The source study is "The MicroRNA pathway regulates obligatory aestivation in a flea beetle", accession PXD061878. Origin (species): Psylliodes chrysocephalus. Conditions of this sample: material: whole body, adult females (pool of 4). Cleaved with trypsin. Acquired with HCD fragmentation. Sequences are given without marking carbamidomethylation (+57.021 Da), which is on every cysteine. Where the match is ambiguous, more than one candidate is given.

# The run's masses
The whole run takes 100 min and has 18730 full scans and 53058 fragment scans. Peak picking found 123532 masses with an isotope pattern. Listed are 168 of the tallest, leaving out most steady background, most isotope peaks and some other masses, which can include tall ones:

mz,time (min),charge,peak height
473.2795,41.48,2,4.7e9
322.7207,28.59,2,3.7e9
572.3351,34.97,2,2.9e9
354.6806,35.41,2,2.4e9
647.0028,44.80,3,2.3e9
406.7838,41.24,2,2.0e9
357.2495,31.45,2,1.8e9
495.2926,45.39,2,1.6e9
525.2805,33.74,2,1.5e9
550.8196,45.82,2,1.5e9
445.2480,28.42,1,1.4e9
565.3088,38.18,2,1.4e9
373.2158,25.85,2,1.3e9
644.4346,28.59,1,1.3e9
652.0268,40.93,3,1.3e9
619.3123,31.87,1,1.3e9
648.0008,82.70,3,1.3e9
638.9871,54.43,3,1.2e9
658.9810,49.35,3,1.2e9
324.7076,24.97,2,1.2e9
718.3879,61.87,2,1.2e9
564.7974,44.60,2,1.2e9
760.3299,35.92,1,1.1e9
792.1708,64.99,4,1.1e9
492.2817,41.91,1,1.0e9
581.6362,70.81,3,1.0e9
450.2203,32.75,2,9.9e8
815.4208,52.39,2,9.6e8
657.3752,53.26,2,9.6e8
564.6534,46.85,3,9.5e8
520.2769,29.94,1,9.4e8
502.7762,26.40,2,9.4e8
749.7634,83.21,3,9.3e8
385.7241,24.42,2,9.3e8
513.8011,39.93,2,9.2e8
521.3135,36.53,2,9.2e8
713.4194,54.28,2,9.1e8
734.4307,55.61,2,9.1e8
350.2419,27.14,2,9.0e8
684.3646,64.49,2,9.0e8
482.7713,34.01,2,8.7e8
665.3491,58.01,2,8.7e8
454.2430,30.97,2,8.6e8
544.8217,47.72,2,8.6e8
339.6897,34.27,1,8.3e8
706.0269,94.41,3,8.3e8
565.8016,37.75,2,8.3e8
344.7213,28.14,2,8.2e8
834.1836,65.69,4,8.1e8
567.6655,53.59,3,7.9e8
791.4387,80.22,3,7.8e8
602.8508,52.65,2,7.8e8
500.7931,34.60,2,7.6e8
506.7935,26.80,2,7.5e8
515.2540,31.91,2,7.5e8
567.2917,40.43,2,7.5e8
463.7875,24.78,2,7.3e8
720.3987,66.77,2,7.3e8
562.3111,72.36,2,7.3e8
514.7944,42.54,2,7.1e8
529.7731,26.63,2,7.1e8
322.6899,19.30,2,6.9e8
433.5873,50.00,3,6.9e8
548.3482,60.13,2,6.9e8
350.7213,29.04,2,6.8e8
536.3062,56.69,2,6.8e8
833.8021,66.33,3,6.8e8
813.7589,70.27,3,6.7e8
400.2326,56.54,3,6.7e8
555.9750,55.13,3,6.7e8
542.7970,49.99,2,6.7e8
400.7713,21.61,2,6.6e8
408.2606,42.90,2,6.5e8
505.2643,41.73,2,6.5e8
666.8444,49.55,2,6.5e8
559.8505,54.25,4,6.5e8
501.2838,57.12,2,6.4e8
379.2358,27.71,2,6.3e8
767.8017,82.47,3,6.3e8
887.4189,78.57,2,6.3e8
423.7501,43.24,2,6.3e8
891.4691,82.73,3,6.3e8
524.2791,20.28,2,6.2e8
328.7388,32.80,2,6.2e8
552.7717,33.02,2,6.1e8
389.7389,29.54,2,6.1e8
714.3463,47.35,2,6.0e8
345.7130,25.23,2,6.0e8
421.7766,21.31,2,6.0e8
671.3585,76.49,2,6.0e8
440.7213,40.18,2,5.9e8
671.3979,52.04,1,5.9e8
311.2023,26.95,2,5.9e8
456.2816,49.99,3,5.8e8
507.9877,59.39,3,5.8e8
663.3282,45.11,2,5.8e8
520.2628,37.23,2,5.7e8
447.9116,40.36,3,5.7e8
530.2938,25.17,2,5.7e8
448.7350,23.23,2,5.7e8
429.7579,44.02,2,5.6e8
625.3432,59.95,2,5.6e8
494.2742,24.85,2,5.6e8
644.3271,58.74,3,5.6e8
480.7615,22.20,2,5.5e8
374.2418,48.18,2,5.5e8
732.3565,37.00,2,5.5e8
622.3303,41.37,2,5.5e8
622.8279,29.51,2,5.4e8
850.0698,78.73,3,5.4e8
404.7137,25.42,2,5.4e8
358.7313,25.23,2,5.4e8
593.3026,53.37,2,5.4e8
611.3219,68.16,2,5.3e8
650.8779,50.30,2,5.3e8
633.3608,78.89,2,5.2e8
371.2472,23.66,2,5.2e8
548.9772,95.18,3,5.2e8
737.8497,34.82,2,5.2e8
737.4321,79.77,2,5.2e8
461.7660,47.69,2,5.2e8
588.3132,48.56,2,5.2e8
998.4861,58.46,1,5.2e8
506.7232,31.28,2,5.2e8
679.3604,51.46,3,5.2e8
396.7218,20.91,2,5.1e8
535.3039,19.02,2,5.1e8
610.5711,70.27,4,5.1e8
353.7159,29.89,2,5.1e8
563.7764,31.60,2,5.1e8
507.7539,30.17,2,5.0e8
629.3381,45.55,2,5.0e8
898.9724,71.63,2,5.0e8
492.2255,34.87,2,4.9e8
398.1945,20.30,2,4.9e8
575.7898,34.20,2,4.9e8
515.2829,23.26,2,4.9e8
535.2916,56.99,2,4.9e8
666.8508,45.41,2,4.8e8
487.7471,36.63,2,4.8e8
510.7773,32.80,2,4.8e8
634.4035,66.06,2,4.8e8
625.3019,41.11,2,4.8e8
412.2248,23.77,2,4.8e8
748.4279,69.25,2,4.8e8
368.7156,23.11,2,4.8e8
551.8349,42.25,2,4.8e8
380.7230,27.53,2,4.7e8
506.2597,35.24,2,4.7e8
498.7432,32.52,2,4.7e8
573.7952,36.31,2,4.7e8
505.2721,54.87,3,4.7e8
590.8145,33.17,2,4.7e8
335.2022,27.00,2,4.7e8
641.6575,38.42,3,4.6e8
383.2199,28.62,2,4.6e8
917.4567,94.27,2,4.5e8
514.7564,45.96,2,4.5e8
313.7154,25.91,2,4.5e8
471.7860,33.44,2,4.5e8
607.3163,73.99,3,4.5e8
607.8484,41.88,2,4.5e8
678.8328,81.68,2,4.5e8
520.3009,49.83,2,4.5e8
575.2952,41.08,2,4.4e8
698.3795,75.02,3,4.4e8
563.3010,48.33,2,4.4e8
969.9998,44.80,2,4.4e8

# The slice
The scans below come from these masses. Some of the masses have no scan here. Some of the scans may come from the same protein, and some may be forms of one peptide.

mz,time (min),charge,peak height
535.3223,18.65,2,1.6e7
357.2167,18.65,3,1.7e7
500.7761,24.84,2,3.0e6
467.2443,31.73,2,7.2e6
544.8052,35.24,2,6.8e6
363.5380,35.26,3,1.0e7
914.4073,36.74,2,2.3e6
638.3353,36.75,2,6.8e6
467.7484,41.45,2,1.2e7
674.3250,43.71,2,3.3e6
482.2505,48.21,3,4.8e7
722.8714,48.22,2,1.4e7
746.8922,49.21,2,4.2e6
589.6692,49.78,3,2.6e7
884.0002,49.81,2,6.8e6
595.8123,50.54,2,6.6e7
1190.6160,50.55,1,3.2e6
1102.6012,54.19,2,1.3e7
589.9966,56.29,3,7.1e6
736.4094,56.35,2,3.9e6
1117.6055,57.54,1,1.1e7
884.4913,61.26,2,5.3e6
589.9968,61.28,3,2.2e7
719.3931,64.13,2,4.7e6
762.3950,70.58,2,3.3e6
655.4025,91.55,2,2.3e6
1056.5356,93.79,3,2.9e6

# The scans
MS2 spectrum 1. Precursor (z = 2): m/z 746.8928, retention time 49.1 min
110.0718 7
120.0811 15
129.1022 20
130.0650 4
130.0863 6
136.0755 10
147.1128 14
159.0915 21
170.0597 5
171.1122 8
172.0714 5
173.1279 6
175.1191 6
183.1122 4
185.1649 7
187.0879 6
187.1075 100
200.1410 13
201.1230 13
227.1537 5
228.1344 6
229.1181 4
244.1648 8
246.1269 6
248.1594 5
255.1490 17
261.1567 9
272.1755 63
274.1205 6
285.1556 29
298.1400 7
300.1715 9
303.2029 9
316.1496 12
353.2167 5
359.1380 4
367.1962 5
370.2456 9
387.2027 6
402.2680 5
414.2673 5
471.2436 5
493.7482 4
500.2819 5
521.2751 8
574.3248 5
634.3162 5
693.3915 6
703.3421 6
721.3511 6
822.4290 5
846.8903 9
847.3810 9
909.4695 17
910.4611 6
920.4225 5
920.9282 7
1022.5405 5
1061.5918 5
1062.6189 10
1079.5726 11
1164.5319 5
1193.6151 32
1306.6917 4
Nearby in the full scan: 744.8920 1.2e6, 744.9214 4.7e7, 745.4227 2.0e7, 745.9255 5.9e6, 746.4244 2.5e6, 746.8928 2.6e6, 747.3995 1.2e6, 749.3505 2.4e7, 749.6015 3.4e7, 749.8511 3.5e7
Peak labels:
- y1, 147.1128
- y3, 303.2029
- y4, 402.2680
- y6, 693.3915
- y7, 822.4290
- y8, 909.4695
- y9, 1022.5405
- y10, 1079.5726
- y11, 1193.6151
- y12, 1306.6917
- b2, 300.1715
- b4, 471.2436
- y1-H2O, 129.1022
- y1-NH3, 130.0863
- a2, 272.1755
- int ING, 285.1556
- imm Y, 136.0755
- imm W, 159.0915
Ranked matches:
#1 WINGLSEYQVGVK (prob. 0.99)
Source protein: 4-alpha-glucanotransferase (PSYICH_LOCUS3778, A0A9P0G975)

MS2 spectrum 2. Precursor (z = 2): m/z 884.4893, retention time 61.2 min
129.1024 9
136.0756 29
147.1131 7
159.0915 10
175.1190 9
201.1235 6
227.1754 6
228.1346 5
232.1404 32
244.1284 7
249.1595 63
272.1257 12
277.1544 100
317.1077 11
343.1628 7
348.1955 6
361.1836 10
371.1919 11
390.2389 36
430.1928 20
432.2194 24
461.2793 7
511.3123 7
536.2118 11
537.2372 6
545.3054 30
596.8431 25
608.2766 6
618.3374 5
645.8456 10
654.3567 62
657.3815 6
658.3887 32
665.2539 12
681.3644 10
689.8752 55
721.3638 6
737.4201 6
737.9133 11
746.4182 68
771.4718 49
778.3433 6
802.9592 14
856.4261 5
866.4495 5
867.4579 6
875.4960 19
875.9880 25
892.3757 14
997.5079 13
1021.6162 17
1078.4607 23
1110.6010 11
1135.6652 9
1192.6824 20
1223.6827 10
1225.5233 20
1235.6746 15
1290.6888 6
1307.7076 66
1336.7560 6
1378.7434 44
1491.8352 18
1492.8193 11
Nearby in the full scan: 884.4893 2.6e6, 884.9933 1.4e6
Peak labels:
- y1, 175.1190
- y2, 232.1404
- y3, 361.1836
- y4, 432.2194
- y5, 545.3054
- y6, 658.3887
- y7, 771.4718
- y9, 1021.6162
- y9++, 511.3123
- y10, 1135.6652
- y11, 1192.6824
- y11++, 596.8431
- y12, 1307.7076
- y12++, 654.3567
- y13, 1378.7434
- y13++, 689.8752
- y14, 1491.8352
- y14++, 746.4182
- y15++, 802.9592
- b2, 277.1544
- b3, 390.2389
- b4, 461.2793
- b9, 997.5079
- b10, 1110.6010
- b11, 1223.6827
- b12, 1336.7560
- y12-NH3, 1290.6888
- y12-NH3++, 645.8456
- y13-NH3++, 681.3644
- a2, 249.1595
- int LL, 227.1754
- int LAEG, 371.1919
- imm Y, 136.0756
Ranked matches:
#1 YLLAN(+0.98)GNHIIILAEGR (prob. 0.99)
Source protein: Adenosylhomocysteinase (PSYICH_LOCUS6316, A0A9P0CPD8)

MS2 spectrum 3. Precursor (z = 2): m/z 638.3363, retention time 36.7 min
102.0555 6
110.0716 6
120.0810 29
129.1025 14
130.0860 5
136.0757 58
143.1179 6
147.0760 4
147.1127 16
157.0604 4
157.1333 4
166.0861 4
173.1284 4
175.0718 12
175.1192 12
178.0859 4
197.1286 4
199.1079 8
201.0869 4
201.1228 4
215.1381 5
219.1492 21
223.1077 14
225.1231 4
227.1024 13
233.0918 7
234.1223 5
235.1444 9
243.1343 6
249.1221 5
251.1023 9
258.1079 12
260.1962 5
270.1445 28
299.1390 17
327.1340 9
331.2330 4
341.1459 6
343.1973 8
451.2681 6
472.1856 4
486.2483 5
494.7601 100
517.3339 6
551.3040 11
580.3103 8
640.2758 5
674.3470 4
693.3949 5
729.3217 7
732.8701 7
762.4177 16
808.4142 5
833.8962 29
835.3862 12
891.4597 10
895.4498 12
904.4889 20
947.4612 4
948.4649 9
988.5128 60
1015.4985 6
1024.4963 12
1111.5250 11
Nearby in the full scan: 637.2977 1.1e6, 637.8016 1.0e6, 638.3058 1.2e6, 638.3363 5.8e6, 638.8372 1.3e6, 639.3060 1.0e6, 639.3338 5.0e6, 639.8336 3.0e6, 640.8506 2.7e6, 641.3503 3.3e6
Peak labels:
- y1, 147.1127
- y2, 260.1962
- y3, 331.2330
- y5, 517.3339
- y7, 762.4177
- y8, 891.4597
- y9, 988.5128
- y9++, 494.7601
- y10++, 551.3040
- b2, 175.0718
- y1-H2O, 129.1025
- y1-NH3, 130.0860
- y9-NH3++, 486.2483
- b2-H2O, 157.0604
- b3-H2O, 270.1445
- a2, 147.0760
- int PEN, 341.1459
- int PENM, 472.1856
- imm E, 102.0555
Ranked matches:
#1 SSLPENMSVAIK (prob. 0.99)
Source protein: 4-alpha-glucanotransferase (PSYICH_LOCUS3778, A0A9P0G975)
Likely co-fragmented peptide: YSESDIEYLR, charge 2, m/z 637.80; its peaks: y1 175.1192, b2 251.1023, y3 451.2681, y4 580.3103, y5 693.3949, y6 808.4142, y7 895.4498, y8 1024.4963, y9 1111.5250

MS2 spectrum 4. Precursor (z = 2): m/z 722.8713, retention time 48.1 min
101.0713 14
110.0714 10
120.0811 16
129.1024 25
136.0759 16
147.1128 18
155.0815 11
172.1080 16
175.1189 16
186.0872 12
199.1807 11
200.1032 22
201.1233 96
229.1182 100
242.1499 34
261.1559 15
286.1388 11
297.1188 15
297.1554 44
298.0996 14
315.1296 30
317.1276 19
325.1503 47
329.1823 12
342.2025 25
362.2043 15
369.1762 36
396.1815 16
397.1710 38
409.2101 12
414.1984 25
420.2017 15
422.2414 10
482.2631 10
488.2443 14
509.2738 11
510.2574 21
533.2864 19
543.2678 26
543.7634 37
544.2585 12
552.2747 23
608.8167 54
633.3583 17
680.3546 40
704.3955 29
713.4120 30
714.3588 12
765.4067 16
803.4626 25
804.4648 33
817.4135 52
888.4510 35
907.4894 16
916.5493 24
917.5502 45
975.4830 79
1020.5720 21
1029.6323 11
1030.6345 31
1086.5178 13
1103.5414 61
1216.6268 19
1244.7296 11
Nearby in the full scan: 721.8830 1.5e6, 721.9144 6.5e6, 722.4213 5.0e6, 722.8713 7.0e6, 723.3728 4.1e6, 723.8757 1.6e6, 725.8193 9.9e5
Peak labels:
- y1, 175.1189
- y3, 420.2017
- y4, 533.2864
- y5, 680.3546
- y6, 817.4135
- y6++, 409.2101
- y7, 888.4510
- y8, 975.4830
- y8++, 488.2443
- y9, 1103.5414
- y9++, 552.2747
- y10, 1216.6268
- y10++, 608.8167
- b2, 229.1182
- b3, 342.2025
- y9-NH3, 1086.5178
- y9-H2O++, 543.2678
- y9-NH3++, 543.7634
- a2, 201.1233
- prec-NH3++, 714.3588
- int IQ, 242.1499
- int IQS, 329.1823
- imm Q, 101.0713
- imm H, 110.0714
- imm F, 120.0811
Ranked matches:
#1 DIIQSAHFLNMR (prob. 0.99)
Source protein: Adenosylhomocysteinase (PSYICH_LOCUS6316, A0A9P0CPD8)
Likely co-fragmented peptide: QADVIIVAGTLTNK, charge 2, m/z 721.92; its peaks: y1 147.1128, b2 200.1032, y2 261.1559, b3 315.1296, y3 362.2043, b4 414.1984, y6 633.3583, y7 704.3955, y8 803.4626, y9 916.5493, y10 1029.6323

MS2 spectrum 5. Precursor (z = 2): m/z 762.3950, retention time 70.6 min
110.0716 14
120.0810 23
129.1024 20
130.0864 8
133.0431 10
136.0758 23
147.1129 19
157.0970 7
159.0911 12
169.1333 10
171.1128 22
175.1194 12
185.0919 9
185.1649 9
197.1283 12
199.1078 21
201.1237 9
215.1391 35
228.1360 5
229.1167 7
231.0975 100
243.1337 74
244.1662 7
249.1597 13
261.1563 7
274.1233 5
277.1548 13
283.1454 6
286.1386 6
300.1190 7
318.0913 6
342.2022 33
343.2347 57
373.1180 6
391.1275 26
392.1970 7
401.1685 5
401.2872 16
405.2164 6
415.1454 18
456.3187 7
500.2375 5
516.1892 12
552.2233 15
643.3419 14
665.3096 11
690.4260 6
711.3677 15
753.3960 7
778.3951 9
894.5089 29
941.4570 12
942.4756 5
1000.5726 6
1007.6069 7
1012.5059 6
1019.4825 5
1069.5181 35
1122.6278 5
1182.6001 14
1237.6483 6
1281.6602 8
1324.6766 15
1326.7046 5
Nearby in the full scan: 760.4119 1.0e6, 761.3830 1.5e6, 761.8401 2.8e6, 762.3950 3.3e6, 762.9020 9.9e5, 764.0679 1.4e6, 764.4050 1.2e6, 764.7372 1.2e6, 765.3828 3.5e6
Peak labels:
- y1, 147.1129
- y3, 343.2347
- y4, 456.3187
- y6, 690.4260
- y8, 894.5089
- y9, 1007.6069
- y10, 1122.6278
- y11, 1237.6483
- y12, 1324.6766
- y13++, 711.3677
- b2, 199.1078
- b3, 286.1386
- b4, 401.1685
- b5, 516.1892
- y1-H2O, 129.1024
- y1-NH3, 130.0864
- a2, 171.1128
- int PSD, 300.1190
- int SDD, 318.0913
- int IGFS, 405.2164
- int PSDD, 415.1454
- imm F, 120.0810
Ranked matches:
#1 TPSDDIGFSFLPVK at M+1 (prob. 0.99)
Source protein: 4-alpha-glucanotransferase (PSYICH_LOCUS3778, A0A9P0G975)

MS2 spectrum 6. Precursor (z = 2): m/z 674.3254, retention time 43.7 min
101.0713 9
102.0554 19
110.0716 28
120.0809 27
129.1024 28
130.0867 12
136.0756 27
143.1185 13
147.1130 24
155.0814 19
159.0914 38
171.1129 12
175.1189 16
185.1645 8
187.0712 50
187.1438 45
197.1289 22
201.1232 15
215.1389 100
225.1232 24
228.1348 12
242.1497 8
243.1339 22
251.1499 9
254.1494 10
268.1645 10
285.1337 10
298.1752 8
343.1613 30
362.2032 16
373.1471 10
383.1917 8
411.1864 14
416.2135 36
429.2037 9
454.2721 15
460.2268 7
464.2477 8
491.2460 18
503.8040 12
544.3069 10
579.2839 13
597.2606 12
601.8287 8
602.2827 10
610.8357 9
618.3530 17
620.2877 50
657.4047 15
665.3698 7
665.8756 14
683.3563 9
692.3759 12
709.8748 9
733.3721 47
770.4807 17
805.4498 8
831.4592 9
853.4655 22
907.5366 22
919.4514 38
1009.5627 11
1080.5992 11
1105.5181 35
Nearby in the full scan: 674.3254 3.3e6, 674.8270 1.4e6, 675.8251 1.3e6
Peak labels:
- y1, 147.1130
- y3, 362.2032
- y4, 491.2460
- y5, 620.2877
- y6, 733.3721
- y7, 919.4514
- y7++, 460.2268
- y9, 1105.5181
- b2, 243.1339
- y1-H2O, 129.1024
- y1-NH3, 130.0867
- y5-H2O, 602.2827
- b2-H2O, 225.1232
- b4-H2O, 411.1864
- b5-H2O, 597.2606
- a2, 215.1389
- imm E, 102.0554
- imm W, 159.0914
Ranked matches:
#1 E(+14.02)VGEWIEENTK (prob. 0.90)
Source protein: 4-alpha-glucanotransferase (PSYICH_LOCUS3778, A0A9P0G975)

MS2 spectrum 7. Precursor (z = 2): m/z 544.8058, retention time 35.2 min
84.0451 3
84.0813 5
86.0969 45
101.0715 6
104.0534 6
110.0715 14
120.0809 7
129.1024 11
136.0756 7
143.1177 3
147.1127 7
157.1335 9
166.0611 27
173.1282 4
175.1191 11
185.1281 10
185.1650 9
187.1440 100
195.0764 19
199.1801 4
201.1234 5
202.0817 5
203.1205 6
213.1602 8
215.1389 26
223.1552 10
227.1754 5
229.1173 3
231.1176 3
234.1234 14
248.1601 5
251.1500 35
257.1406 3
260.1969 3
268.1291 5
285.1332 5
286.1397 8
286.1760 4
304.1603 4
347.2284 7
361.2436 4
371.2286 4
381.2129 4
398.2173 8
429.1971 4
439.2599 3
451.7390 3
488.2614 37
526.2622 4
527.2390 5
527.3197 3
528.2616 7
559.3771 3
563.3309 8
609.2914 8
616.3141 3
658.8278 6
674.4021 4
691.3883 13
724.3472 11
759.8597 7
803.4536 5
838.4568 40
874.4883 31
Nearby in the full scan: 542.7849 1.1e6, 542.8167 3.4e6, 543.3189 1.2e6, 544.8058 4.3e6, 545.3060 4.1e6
Peak labels:
- y1, 175.1191
- y5, 563.3309
- y6, 691.3883
- y7, 838.4568
- y8++, 488.2614
- b2, 251.1500
- b3, 398.2173
- a2, 223.1552
- imm Q-NH3, 84.0451
- imm L/I, 86.0969
- imm Q, 101.0715
- imm H, 110.0715
- imm F, 120.0809
Ranked matches:
#1 IHFQGLAFR (prob. 0.98)
Source protein: 4-alpha-glucanotransferase (PSYICH_LOCUS3778, A0A9P0G975)
Likely co-fragmented peptide: TIAEDLVVTK, charge 2, m/z 544.81; its peaks: y1 147.1127, b2 215.1389, y2 248.1601, b3 286.1760, y3 347.2284, y5 559.3771, y7 803.4536, y8 874.4883

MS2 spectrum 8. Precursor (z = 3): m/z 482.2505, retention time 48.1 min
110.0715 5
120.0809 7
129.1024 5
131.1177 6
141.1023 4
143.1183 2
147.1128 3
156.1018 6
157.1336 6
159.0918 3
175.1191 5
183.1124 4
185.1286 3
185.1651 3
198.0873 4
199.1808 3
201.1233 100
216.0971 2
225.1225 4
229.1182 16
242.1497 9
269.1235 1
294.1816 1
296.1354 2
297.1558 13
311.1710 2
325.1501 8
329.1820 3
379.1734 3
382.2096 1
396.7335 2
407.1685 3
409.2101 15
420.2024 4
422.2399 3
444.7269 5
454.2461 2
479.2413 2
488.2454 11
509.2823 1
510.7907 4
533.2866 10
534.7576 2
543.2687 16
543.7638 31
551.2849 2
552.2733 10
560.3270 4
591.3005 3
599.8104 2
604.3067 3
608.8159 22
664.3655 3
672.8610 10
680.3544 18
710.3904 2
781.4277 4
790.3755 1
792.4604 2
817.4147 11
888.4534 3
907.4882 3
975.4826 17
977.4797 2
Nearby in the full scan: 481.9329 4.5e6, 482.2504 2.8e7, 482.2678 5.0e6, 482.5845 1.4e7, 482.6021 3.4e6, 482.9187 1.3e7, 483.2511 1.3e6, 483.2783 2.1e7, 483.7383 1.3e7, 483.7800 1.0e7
Same neutral mass as scan 4, at another charge and at about the same time. Shared peaks include scan 4's y5, y6, y6++, y7, y8, y8++, y9++ and y10++.
Peak labels:
- y1, 175.1191
- y3, 420.2024
- y4, 533.2866
- y5, 680.3544
- y6, 817.4147
- y6++, 409.2101
- y7, 888.4534
- y7++, 444.7269
- y8, 975.4826
- y8++, 488.2454
- y9++, 552.2733
- y10++, 608.8159
- b2, 229.1182
- y8-H2O++, 479.2413
- y9-H2O++, 543.2687
- y9-NH3++, 543.7638
- y10-H2O++, 599.8104
- a2, 201.1233
- int QS-H2O, 198.0873
- int QS, 216.0971
- int IQ, 242.1497
- int SAH, 296.1354
- int IQS-H2O, 311.1710
- int IQS, 329.1820
- imm H, 110.0715
- imm F, 120.0809
Ranked matches:
#1 DIIQSAHFLNMR (prob. 0.99)
Source protein: Adenosylhomocysteinase (PSYICH_LOCUS6316, A0A9P0CPD8)

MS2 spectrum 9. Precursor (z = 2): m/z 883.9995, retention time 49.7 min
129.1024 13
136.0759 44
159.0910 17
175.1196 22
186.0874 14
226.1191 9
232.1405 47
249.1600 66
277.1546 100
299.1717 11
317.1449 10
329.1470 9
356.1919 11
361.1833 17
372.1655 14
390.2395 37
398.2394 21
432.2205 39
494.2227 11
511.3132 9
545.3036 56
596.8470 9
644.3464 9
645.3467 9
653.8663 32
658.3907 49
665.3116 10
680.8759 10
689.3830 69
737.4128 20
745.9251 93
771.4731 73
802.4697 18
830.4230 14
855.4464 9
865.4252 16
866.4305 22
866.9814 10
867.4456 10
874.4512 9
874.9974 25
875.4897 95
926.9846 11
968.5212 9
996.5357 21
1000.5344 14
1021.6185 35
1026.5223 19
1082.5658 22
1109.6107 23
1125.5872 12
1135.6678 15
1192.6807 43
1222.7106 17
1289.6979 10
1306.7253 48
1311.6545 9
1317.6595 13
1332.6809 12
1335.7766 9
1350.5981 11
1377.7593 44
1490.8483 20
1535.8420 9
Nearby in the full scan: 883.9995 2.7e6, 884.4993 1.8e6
Compared with scan 2, the neutral mass is about 0.98 Da lighter. Recurring here: that scan's y5, y6, y7, y9, y9++, y10, y11 and y11++. Moved by the same mass, divided by the ion's charge: that scan's b9 to 996.5357, b10 to 1109.6107, b12 to 1335.7766, y12 to 1306.7253, y12++ to 653.8663.
Peak labels:
- y1, 175.1196
- y2, 232.1405
- y3, 361.1833
- y4, 432.2205
- y5, 545.3036
- y6, 658.3907
- y7, 771.4731
- y9, 1021.6185
- y9++, 511.3132
- y10, 1135.6678
- y11, 1192.6807
- y11++, 596.8470
- y12, 1306.7253
- y12++, 653.8663
- y13, 1377.7593
- y13++, 689.3830
- y14, 1490.8483
- y14++, 745.9251
- y15++, 802.4697
- b2, 277.1546
- b3, 390.2395
- b9, 996.5357
- b10, 1109.6107
- b12, 1335.7766
- y12-NH3, 1289.6979
- y12-NH3++, 645.3467
- y13-NH3++, 680.8759
- y14-NH3++, 737.4128
- b8-H2O, 865.4252
- a2, 249.1600
- prec-H2O++, 874.9974
- prec-NH3++, 875.4897
- int AN, 186.0874
- int LAN, 299.1717
- int LANG, 356.1919
- imm Y, 136.0759
Ranked matches:
#1 YLLANGNHIIILAEGR (prob. 0.99)
Source protein: Adenosylhomocysteinase (PSYICH_LOCUS6316, A0A9P0CPD8)

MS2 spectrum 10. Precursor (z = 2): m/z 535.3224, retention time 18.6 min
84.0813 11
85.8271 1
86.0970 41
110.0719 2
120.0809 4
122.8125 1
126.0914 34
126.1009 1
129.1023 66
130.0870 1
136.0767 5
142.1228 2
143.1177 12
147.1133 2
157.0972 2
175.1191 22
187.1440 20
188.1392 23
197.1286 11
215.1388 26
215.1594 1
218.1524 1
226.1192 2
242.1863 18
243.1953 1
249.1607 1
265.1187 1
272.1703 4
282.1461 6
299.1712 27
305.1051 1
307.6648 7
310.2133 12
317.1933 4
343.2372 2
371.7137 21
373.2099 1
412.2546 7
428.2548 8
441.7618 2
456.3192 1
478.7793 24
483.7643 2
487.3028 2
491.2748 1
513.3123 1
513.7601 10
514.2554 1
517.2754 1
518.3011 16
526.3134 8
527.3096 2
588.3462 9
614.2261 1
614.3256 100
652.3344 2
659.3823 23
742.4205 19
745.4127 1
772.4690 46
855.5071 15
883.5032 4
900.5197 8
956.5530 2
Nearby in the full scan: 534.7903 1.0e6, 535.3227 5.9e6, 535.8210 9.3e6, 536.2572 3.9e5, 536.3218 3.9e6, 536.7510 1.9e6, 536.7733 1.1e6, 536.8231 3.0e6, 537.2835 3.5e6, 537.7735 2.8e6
Peak labels:
- y1, 175.1191
- y4, 517.2754
- y5, 614.3256
- y5++, 307.6648
- y6, 742.4205
- y6++, 371.7137
- y7, 855.5071
- y7++, 428.2548
- y8, 956.5530
- y8++, 478.7793
- b2, 215.1388
- b4, 456.3192
- b2-H2O, 197.1286
- b3-H2O, 310.2133
- a2, 187.1440
- prec-H2O++, 526.3134
- int PQ, 226.1192
- int IK, 242.1863
- imm K-NH3, 84.0813
- imm L/I, 86.0970
Ranked matches:
#1 ITIKPQVDR (prob. 0.99)
Source protein: Adenosylhomocysteinase (PSYICH_LOCUS6316, A0A9P0CPD8)

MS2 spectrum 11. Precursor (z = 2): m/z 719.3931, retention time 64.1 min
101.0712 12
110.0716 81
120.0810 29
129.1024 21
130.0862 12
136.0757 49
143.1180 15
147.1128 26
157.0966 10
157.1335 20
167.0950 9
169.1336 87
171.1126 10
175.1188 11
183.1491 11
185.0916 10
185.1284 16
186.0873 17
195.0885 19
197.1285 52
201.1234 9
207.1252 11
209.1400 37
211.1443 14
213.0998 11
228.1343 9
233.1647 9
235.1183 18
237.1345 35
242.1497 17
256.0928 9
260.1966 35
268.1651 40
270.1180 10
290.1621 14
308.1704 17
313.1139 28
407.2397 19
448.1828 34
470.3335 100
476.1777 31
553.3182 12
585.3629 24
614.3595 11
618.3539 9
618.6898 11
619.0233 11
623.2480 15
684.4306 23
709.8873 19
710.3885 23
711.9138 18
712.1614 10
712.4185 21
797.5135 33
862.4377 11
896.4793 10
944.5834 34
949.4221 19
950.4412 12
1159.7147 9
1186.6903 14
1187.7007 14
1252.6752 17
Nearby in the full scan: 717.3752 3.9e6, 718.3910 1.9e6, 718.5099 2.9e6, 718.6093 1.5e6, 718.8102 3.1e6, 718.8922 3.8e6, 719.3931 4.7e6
Peak labels:
- y1, 147.1128
- y2, 260.1966
- y4, 470.3335
- y5, 585.3629
- y6, 684.4306
- y7, 797.5135
- y8, 944.5834
- b2, 186.0873
- y1-H2O, 129.1024
- y1-NH3, 130.0862
- b3-NH3, 256.0928
- b4-NH3, 313.1139
- b5-NH3, 476.1777
- b6-NH3, 623.2480
- a1, 101.0712
- prec-H2O++, 709.8873
- imm F, 120.0810
- imm Y, 136.0757
- prec-H2O++ 13C, 710.3885
Ranked matches:
#1 QGSGYFLVDPILK at M+1 (prob. 0.99)
Source protein: 4-alpha-glucanotransferase (PSYICH_LOCUS3778, A0A9P0G975)

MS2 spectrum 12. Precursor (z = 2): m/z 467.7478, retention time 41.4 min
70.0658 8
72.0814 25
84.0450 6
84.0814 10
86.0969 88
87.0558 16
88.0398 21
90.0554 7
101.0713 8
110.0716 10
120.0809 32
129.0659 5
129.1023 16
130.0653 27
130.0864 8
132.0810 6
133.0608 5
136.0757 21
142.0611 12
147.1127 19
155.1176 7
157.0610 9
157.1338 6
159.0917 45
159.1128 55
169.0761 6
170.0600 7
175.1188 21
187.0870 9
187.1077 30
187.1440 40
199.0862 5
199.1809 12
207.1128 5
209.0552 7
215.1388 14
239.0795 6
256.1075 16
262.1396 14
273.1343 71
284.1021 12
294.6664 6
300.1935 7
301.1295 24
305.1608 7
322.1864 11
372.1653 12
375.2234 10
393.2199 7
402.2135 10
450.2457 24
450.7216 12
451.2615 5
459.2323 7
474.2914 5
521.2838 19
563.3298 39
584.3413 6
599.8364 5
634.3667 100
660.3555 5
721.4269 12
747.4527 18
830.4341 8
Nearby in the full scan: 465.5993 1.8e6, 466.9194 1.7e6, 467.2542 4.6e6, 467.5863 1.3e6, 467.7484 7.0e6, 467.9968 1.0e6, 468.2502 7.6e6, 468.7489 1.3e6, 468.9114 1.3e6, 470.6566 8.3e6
Peak labels:
- y1, 175.1188
- y2, 322.1864
- y3, 450.2457
- y4, 563.3298
- y5, 634.3667
- b2, 301.1295
- b3, 372.1653
- y2-NH3, 305.1608
- y6-NH3++, 402.2135
- b2-NH3, 284.1021
- a1, 87.0558
- a2, 273.1343
- prec-NH3++, 459.2323
- imm Q-NH3, 84.0450
- imm L/I, 86.0969
- imm Q, 101.0713
- imm F, 120.0809
- imm W, 159.0917
Ranked matches:
#1 NWAIQFR (prob. 0.95)
Source protein: 4-alpha-glucanotransferase (PSYICH_LOCUS3778, A0A9P0G975)

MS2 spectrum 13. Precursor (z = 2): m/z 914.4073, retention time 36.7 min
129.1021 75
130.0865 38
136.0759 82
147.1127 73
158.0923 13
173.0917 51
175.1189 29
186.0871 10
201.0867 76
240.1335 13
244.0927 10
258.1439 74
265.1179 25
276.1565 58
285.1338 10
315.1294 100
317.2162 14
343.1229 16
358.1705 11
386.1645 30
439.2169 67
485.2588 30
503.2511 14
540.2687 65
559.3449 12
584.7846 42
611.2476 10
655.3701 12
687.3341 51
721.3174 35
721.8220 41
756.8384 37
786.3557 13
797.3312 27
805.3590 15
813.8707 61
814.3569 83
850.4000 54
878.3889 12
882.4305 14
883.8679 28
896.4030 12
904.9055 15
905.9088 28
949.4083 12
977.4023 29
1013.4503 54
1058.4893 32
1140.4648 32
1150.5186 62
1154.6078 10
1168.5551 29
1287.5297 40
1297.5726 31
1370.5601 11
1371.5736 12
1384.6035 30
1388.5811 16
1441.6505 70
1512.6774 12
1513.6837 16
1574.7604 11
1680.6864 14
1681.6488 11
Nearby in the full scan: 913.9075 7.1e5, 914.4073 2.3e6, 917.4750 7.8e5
Peak labels:
- y1, 147.1127
- y2, 276.1565
- y3, 439.2169
- y4, 540.2687
- y5, 687.3341
- y6, 850.4000
- y7, 1013.4503
- y8, 1150.5186
- y9, 1297.5726
- y10, 1384.6035
- y11, 1441.6505
- y11++, 721.3174
- y12, 1512.6774
- y12++, 756.8384
- y13++, 813.8707
- y14++, 878.3889
- b2, 201.0867
- b3, 315.1294
- b4, 386.1645
- b8, 814.3569
- b9, 977.4023
- b10, 1140.4648
- b11, 1287.5297
- b12, 1388.5811
- b14, 1680.6864
- y1-H2O, 129.1021
- y1-NH3, 130.0865
- y2-H2O, 258.1439
- y13-NH3++, 805.3590
- b8-NH3, 797.3312
- b12-H2O, 1370.5601
- b12-NH3, 1371.5736
- a2, 173.0917
- a4, 358.1705
- a8, 786.3557
- a9, 949.4083
- prec-H2O++, 904.9055
- int NA-CO, 158.0923
- int NA, 186.0871
- int EN, 244.0927
- int TY, 265.1179
- int FH, 285.1338
- imm Y, 136.0759
- y11++ 13C, 721.8220
- y12 13C, 1513.6837
Ranked matches:
#1 AENAGSFHYYFTYEK at M+1 (prob. 0.99)
Source protein: 4-alpha-glucanotransferase (PSYICH_LOCUS3778, A0A9P0G975)

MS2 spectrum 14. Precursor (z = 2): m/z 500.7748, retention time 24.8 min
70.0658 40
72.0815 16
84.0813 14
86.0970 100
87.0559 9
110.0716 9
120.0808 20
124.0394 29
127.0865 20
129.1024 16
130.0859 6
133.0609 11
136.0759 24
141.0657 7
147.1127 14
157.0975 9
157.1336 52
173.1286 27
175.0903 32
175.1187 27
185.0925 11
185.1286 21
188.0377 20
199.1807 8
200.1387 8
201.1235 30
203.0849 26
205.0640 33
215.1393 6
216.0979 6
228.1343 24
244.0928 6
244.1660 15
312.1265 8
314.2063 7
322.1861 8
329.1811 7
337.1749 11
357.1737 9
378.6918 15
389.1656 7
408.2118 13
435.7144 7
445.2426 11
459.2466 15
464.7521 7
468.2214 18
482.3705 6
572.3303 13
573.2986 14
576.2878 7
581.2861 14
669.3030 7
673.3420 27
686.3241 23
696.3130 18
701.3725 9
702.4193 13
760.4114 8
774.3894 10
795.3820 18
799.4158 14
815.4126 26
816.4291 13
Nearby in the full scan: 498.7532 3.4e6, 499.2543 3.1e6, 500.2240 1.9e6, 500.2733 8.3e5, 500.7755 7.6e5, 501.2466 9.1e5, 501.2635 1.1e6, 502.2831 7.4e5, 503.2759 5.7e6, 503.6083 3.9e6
Peak labels:
- y1, 175.1187
- y2, 322.1861
- y3, 459.2466
- y4, 572.3303
- y5, 701.3725
- y6, 815.4126
- y6++, 408.2118
- y7++, 464.7521
- b2, 185.1286
- a2, 157.1336
- int LNE, 357.1737
- imm L/I, 86.0970
- imm N, 87.0559
- imm H, 110.0716
- imm F, 120.0808
Ranked matches:
#1 ALNELHFR at M+1 (prob. 0.99)
Source protein: 4-alpha-glucanotransferase (PSYICH_LOCUS3778, A0A9P0G975)

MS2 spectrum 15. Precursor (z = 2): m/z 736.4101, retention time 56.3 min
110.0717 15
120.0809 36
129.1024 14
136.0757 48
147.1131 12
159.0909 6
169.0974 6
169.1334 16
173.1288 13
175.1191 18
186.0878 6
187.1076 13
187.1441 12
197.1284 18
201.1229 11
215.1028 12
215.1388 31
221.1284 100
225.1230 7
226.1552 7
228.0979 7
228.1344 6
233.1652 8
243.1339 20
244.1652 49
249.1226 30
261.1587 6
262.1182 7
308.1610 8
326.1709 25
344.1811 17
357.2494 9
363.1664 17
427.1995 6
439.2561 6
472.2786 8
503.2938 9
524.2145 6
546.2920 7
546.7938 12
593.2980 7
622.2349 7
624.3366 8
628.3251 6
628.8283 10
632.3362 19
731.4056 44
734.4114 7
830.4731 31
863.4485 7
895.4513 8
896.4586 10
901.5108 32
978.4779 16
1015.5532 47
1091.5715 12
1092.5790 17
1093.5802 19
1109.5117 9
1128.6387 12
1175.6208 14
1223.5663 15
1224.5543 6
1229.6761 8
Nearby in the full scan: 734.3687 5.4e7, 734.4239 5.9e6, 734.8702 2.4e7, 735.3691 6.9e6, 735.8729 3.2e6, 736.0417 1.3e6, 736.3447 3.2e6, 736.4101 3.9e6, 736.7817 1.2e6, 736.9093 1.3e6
Peak labels:
- y1, 175.1191
- y4, 503.2938
- y5, 632.3362
- y6, 731.4056
- y7, 830.4731
- y8, 901.5108
- y9, 1015.5532
- y10, 1128.6387
- y11, 1229.6761
- b2, 243.1339
- b3, 344.1811
- b2-H2O, 225.1230
- b3-H2O, 326.1709
- b4-H2O, 439.2561
- b6-H2O, 624.3366
- a2, 215.1388
Ranked matches:
#1 ELTLNAVVEQTVR (prob. 0.99)
Source protein: 4-alpha-glucanotransferase (PSYICH_LOCUS3778, A0A9P0G975)
Likely co-fragmented peptide: TFNMDEYVDIPK, charge 2, m/z 736.35; its peaks: y1 147.1131, y2 244.1652, b2 249.1226, y3 357.2494, b3 363.1664, y4 472.2786, y6 734.4114, y7 863.4485, y8 978.4779, y9 1109.5117, y10 1223.5663

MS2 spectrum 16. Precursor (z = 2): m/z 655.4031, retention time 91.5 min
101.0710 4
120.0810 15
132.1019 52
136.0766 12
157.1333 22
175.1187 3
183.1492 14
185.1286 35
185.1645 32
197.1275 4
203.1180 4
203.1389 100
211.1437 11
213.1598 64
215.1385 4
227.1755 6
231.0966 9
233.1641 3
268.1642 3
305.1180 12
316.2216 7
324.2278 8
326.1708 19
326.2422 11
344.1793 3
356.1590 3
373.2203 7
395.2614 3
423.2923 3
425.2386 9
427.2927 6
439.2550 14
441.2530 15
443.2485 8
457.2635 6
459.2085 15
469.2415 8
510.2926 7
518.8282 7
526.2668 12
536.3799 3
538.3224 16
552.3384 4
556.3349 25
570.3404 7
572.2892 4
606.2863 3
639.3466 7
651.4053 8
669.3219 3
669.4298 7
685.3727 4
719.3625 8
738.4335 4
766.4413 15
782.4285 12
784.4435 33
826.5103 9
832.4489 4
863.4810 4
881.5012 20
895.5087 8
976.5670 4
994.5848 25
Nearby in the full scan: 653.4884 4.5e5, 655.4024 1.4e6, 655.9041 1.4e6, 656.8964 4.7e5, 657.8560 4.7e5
Peak labels:
- y1, 132.1019
- y2, 203.1389
- y3, 316.2216
- b2, 213.1598
- b3, 326.2422
- b4, 427.2927
- b5, 556.3349
- b6, 669.4298
- b7, 784.4435
- b8, 881.5012
- b9, 994.5848
- y2-H2O, 185.1286
- b5-H2O, 538.3224
- b6-H2O, 651.4053
- b7-H2O, 766.4413
- b8-H2O, 863.4810
- b9-H2O, 976.5670
- a2, 185.1645
- int PI-CO, 183.1492
- int IT-H2O, 197.1275
- int PI, 211.1437
- int IT, 215.1385
- int LI, 227.1755
- int TE, 231.0966
- int PII, 324.2278
- int IDP, 326.1708
- int ITE, 344.1793
- int IDPI, 439.2550
- int LITE, 457.2635
- int TEID, 459.2085
Ranked matches:
#1 VLITEIDPIIAL (prob. 0.99)
Source protein: Adenosylhomocysteinase (PSYICH_LOCUS6316, A0A9P0CPD8)

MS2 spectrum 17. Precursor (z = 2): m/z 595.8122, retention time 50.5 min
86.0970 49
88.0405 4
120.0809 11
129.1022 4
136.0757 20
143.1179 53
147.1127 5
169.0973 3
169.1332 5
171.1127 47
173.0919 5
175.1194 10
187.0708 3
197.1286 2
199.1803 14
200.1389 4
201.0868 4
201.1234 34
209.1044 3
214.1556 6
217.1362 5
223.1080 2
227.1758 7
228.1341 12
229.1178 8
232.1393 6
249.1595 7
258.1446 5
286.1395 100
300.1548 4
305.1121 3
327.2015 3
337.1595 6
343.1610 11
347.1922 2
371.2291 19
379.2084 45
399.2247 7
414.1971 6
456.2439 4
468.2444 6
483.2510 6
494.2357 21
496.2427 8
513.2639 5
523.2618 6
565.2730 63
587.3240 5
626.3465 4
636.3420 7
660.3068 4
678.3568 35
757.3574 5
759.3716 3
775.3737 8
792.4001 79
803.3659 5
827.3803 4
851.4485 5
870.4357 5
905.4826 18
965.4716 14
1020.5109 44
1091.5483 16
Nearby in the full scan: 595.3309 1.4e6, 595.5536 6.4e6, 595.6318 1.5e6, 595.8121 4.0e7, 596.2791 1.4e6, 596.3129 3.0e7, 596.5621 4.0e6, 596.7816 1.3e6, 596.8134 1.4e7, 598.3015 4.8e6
Peak labels:
- y1, 175.1194
- y2, 232.1393
- y3, 379.2084
- y4, 494.2357
- y5, 565.2730
- y6, 678.3568
- y7, 792.4001
- y8, 905.4826
- y9, 1020.5109
- y10, 1091.5483
- b2, 171.1127
- b3, 286.1395
- b4, 399.2247
- b5, 513.2639
- b6, 626.3465
- y7-NH3, 775.3737
- b5-NH3, 496.2427
- a2, 143.1179
- a3, 258.1446
- a4, 371.2291
- int AD, 187.0708
- int IN-CO, 200.1389
- int DI-CO, 201.1234
- int IN, 228.1341
- int DI, 229.1178
- int ADI, 300.1548
- int DIN, 343.1610
- int ADIN, 414.1971
- int DINL, 456.2439
- imm L/I, 86.0970
- imm D, 88.0405
- imm F, 120.0809
Ranked matches:
#1 VADINLADFGR (prob. 0.99)
Source protein: Adenosylhomocysteinase (PSYICH_LOCUS6316, A0A9P0CPD8)

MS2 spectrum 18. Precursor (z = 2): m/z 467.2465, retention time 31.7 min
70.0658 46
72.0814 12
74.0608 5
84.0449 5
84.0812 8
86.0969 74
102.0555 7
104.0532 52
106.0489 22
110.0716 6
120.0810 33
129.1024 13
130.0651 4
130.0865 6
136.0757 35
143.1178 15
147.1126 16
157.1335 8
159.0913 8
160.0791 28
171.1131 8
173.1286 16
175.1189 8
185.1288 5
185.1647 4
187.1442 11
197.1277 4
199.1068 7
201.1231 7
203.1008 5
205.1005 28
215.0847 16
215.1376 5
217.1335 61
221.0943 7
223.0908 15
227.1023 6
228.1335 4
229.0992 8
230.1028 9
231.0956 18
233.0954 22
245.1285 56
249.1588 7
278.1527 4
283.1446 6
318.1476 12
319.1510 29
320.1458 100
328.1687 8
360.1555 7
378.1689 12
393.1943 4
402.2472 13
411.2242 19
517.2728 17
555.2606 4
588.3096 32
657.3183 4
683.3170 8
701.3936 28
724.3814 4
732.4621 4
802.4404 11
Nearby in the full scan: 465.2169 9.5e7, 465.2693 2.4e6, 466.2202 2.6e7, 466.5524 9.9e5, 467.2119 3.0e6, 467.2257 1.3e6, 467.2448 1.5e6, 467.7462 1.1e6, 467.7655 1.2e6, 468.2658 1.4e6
Peak labels:
- y1, 175.1189
- y3, 402.2472
- y4, 517.2728
- y5, 588.3096
- y6, 701.3936
- y7, 802.4404
- b2, 233.0954
- b2-H2O, 215.0847
- b3-H2O, 328.1687
- a2, 205.1005
- imm T, 74.0608
- imm L/I, 86.0969
- imm M, 104.0532
Ranked matches:
#1 MTLADLNR (prob. 0.99)
Source protein: 4-alpha-glucanotransferase (PSYICH_LOCUS3778, A0A9P0G975)

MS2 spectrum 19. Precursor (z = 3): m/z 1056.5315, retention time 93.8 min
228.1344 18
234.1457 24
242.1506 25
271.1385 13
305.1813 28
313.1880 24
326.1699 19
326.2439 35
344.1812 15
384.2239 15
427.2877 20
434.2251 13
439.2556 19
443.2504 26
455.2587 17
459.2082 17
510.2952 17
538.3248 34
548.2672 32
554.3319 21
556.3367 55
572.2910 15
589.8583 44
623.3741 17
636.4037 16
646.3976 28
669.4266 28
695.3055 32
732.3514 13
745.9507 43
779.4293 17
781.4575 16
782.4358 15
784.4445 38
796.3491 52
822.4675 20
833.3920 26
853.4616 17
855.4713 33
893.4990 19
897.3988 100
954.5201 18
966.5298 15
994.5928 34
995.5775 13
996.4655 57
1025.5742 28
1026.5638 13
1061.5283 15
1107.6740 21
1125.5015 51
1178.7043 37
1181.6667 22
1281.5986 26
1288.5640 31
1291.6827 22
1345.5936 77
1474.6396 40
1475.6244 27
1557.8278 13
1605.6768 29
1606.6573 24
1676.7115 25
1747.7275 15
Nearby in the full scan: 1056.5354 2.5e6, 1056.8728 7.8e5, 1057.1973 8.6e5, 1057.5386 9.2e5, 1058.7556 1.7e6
Peak labels:
- y2, 234.1457
- y3, 305.1813
- y4, 434.2251
- y5, 548.2672
- y6, 695.3055
- y7, 796.3491
- y8, 897.3988
- y9, 996.4655
- y10, 1125.5015
- y11, 1288.5640
- y12, 1345.5936
- y13, 1474.6396
- y14, 1605.6768
- y15, 1676.7115
- b3, 326.2439
- b4, 427.2877
- b5, 556.3367
- b6, 669.4266
- b7, 784.4445
- b9, 994.5928
- b10, 1107.6740
- b11, 1178.7043
- y7-CH4SO, 732.3514
- y12-CH4SO, 1281.5986
- b5-H2O, 538.3248
- int LQ, 242.1506
- int QAA, 271.1385
- int ALQ, 313.1880
- int IDP, 326.1699
- int ITE, 344.1812
- int ALQA, 384.2239
- int IDPI, 439.2556
- int TEID, 459.2082
- int PIIALQ, 636.4037
Ranked matches:
#1 VLITEIDPIIALQAAMEGYEVTTM(+15.99)NEASK at M+1 (prob. 0.98)
Source protein: Adenosylhomocysteinase (PSYICH_LOCUS6316, A0A9P0CPD8)

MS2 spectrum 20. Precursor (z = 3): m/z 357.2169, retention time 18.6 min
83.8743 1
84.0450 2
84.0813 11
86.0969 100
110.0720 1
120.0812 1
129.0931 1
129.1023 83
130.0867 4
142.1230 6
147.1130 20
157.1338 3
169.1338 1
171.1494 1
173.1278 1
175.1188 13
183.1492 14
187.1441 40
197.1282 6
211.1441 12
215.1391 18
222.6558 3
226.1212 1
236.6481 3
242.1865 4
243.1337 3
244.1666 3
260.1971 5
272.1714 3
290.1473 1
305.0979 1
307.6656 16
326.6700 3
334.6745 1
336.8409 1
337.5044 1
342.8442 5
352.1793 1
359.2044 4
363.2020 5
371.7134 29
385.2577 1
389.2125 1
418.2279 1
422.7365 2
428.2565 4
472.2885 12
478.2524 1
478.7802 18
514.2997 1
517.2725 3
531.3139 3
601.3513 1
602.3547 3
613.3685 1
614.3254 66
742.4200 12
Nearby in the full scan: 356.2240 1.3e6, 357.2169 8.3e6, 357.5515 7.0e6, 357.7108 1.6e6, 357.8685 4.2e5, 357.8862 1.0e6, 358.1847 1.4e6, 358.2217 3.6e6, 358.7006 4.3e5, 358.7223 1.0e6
Same neutral mass as scan 10, in a different charge state and at about the same time. The peaks in common include scan 10's y1, y4, y5, y5++, y6, y6++, y7++ and y8++.
Peak labels:
- y1, 175.1188
- y2, 290.1473
- y3, 389.2125
- y4, 517.2725
- y5, 614.3254
- y5++, 307.6656
- y6, 742.4200
- y6++, 371.7134
- y7++, 428.2565
- y8++, 478.7802
- b2, 215.1391
- y6-NH3++, 363.2020
- b2-H2O, 197.1282
- a2, 187.1441
- int IK, 242.1865
- imm Q-NH3, 84.0450
- imm K-NH3, 84.0813
- imm L/I, 86.0969
Ranked matches:
#1 ITIKPQVDR (prob. 0.99)
Source protein: Adenosylhomocysteinase (PSYICH_LOCUS6316, A0A9P0CPD8)

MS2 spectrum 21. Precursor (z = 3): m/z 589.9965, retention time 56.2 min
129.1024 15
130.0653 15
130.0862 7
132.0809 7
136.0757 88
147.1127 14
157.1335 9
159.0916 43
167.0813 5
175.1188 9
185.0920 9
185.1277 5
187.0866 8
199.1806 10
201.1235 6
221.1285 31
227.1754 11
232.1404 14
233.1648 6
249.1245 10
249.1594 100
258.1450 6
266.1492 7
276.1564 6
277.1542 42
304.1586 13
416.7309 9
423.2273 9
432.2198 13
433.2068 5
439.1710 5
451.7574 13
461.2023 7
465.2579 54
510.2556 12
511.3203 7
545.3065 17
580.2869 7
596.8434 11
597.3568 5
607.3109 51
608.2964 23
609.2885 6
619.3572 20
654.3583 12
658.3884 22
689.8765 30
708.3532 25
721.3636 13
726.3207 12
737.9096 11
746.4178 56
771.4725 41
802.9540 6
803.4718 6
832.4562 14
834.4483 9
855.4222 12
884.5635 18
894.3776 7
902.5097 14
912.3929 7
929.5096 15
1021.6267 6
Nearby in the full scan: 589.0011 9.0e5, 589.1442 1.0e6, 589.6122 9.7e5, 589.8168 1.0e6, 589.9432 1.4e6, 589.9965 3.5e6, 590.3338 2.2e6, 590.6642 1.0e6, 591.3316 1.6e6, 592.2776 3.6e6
The same neutral mass as scan 2, in a different charge state, but 5 min earlier. Shared peaks include that scan's y5, y6, y7, y11++, y12++, y13++, y14++ and y15++.
Peak labels:
- y1, 175.1188
- y2, 232.1404
- y4, 432.2198
- y5, 545.3065
- y6, 658.3884
- y7, 771.4725
- y8, 884.5635
- y11++, 596.8434
- y12++, 654.3583
- y13++, 689.8765
- y14++, 746.4178
- y15++, 802.9540
- b2, 277.1542
- y14-NH3++, 737.9096
- a2, 249.1594
- int LA-CO, 157.1335
- int LA, 185.1277
- int LL-CO, 199.1806
- int LL, 227.1754
- imm Y, 136.0757
Ranked matches:
#1 YLLAN(+0.98)GNHIIILAEGR (prob. 0.98)
Source protein: Adenosylhomocysteinase (PSYICH_LOCUS6316, A0A9P0CPD8)

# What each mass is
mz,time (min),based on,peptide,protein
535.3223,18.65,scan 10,ITIKPQVDR,Adenosylhomocysteinase (A0A9P0CPD8)
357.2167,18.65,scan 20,ITIKPQVDR,Adenosylhomocysteinase (A0A9P0CPD8)
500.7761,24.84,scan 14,ALNELHFR at M+1,4-alpha-glucanotransferase (A0A9P0G975)
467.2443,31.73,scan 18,MTLADLNR,4-alpha-glucanotransferase (A0A9P0G975)
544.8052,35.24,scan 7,IHFQGLAFR,4-alpha-glucanotransferase (A0A9P0G975)
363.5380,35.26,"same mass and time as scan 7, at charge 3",IHFQGLAFR,4-alpha-glucanotransferase (A0A9P0G975)
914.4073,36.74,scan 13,AENAGSFHYYFTYEK at M+1,4-alpha-glucanotransferase (A0A9P0G975)
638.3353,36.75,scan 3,SSLPENMSVAIK,4-alpha-glucanotransferase (A0A9P0G975)
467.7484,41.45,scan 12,NWAIQFR,4-alpha-glucanotransferase (A0A9P0G975)
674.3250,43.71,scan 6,E(+14.02)VGEWIEENTK,4-alpha-glucanotransferase (A0A9P0G975)
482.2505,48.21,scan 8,DIIQSAHFLNMR,Adenosylhomocysteinase (A0A9P0CPD8)
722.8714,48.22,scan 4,DIIQSAHFLNMR,Adenosylhomocysteinase (A0A9P0CPD8)
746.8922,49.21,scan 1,WINGLSEYQVGVK,4-alpha-glucanotransferase (A0A9P0G975)
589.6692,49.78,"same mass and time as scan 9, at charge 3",YLLANGNHIIILAEGR,Adenosylhomocysteinase (A0A9P0CPD8)
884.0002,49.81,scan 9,YLLANGNHIIILAEGR,Adenosylhomocysteinase (A0A9P0CPD8)
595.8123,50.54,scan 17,VADINLADFGR,Adenosylhomocysteinase (A0A9P0CPD8)
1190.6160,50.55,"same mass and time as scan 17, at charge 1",VADINLADFGR,Adenosylhomocysteinase (A0A9P0CPD8)
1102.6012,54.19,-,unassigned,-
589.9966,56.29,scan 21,YLLAN(+0.98)GNHIIILAEGR,Adenosylhomocysteinase (A0A9P0CPD8)
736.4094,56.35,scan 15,ELTLNAVVEQTVR,4-alpha-glucanotransferase (A0A9P0G975)
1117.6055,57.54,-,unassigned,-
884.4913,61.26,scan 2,YLLAN(+0.98)GNHIIILAEGR,Adenosylhomocysteinase (A0A9P0CPD8)
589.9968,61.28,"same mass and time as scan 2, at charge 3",YLLAN(+0.98)GNHIIILAEGR,Adenosylhomocysteinase (A0A9P0CPD8)
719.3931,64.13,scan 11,QGSGYFLVDPILK at M+1,4-alpha-glucanotransferase (A0A9P0G975)
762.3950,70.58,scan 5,TPSDDIGFSFLPVK at M+1,4-alpha-glucanotransferase (A0A9P0G975)
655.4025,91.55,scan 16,VLITEIDPIIAL,Adenosylhomocysteinase (A0A9P0CPD8)
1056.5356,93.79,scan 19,VLITEIDPIIALQAAMEGYEVTTM(+15.99)NEASK at M+1,Adenosylhomocysteinase (A0A9P0CPD8)

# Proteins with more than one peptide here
- Scans 1, 3, 5, 6, 7, 11, 12, 13, 14, 15 and 18: 11 peptides of 4-alpha-glucanotransferase (PSYICH_LOCUS3778, A0A9P0G975). These scans cover residues 192-205, 221-233, 637-643, 700-714, 721-733, 1329-1336, 1432-1444, 1483-1494, 1518-1525, 1603-1613 and 1755-1763 of its 2276 residues.
- Scans 2, 4, 8, 9, 10, 16, 17, 19, 20 and 21: 6 peptides of Adenosylhomocysteinase (PSYICH_LOCUS6316, A0A9P0CPD8). These scans cover residues 10-20, 241-269, 282-293 and 321-345 of its 434 residues.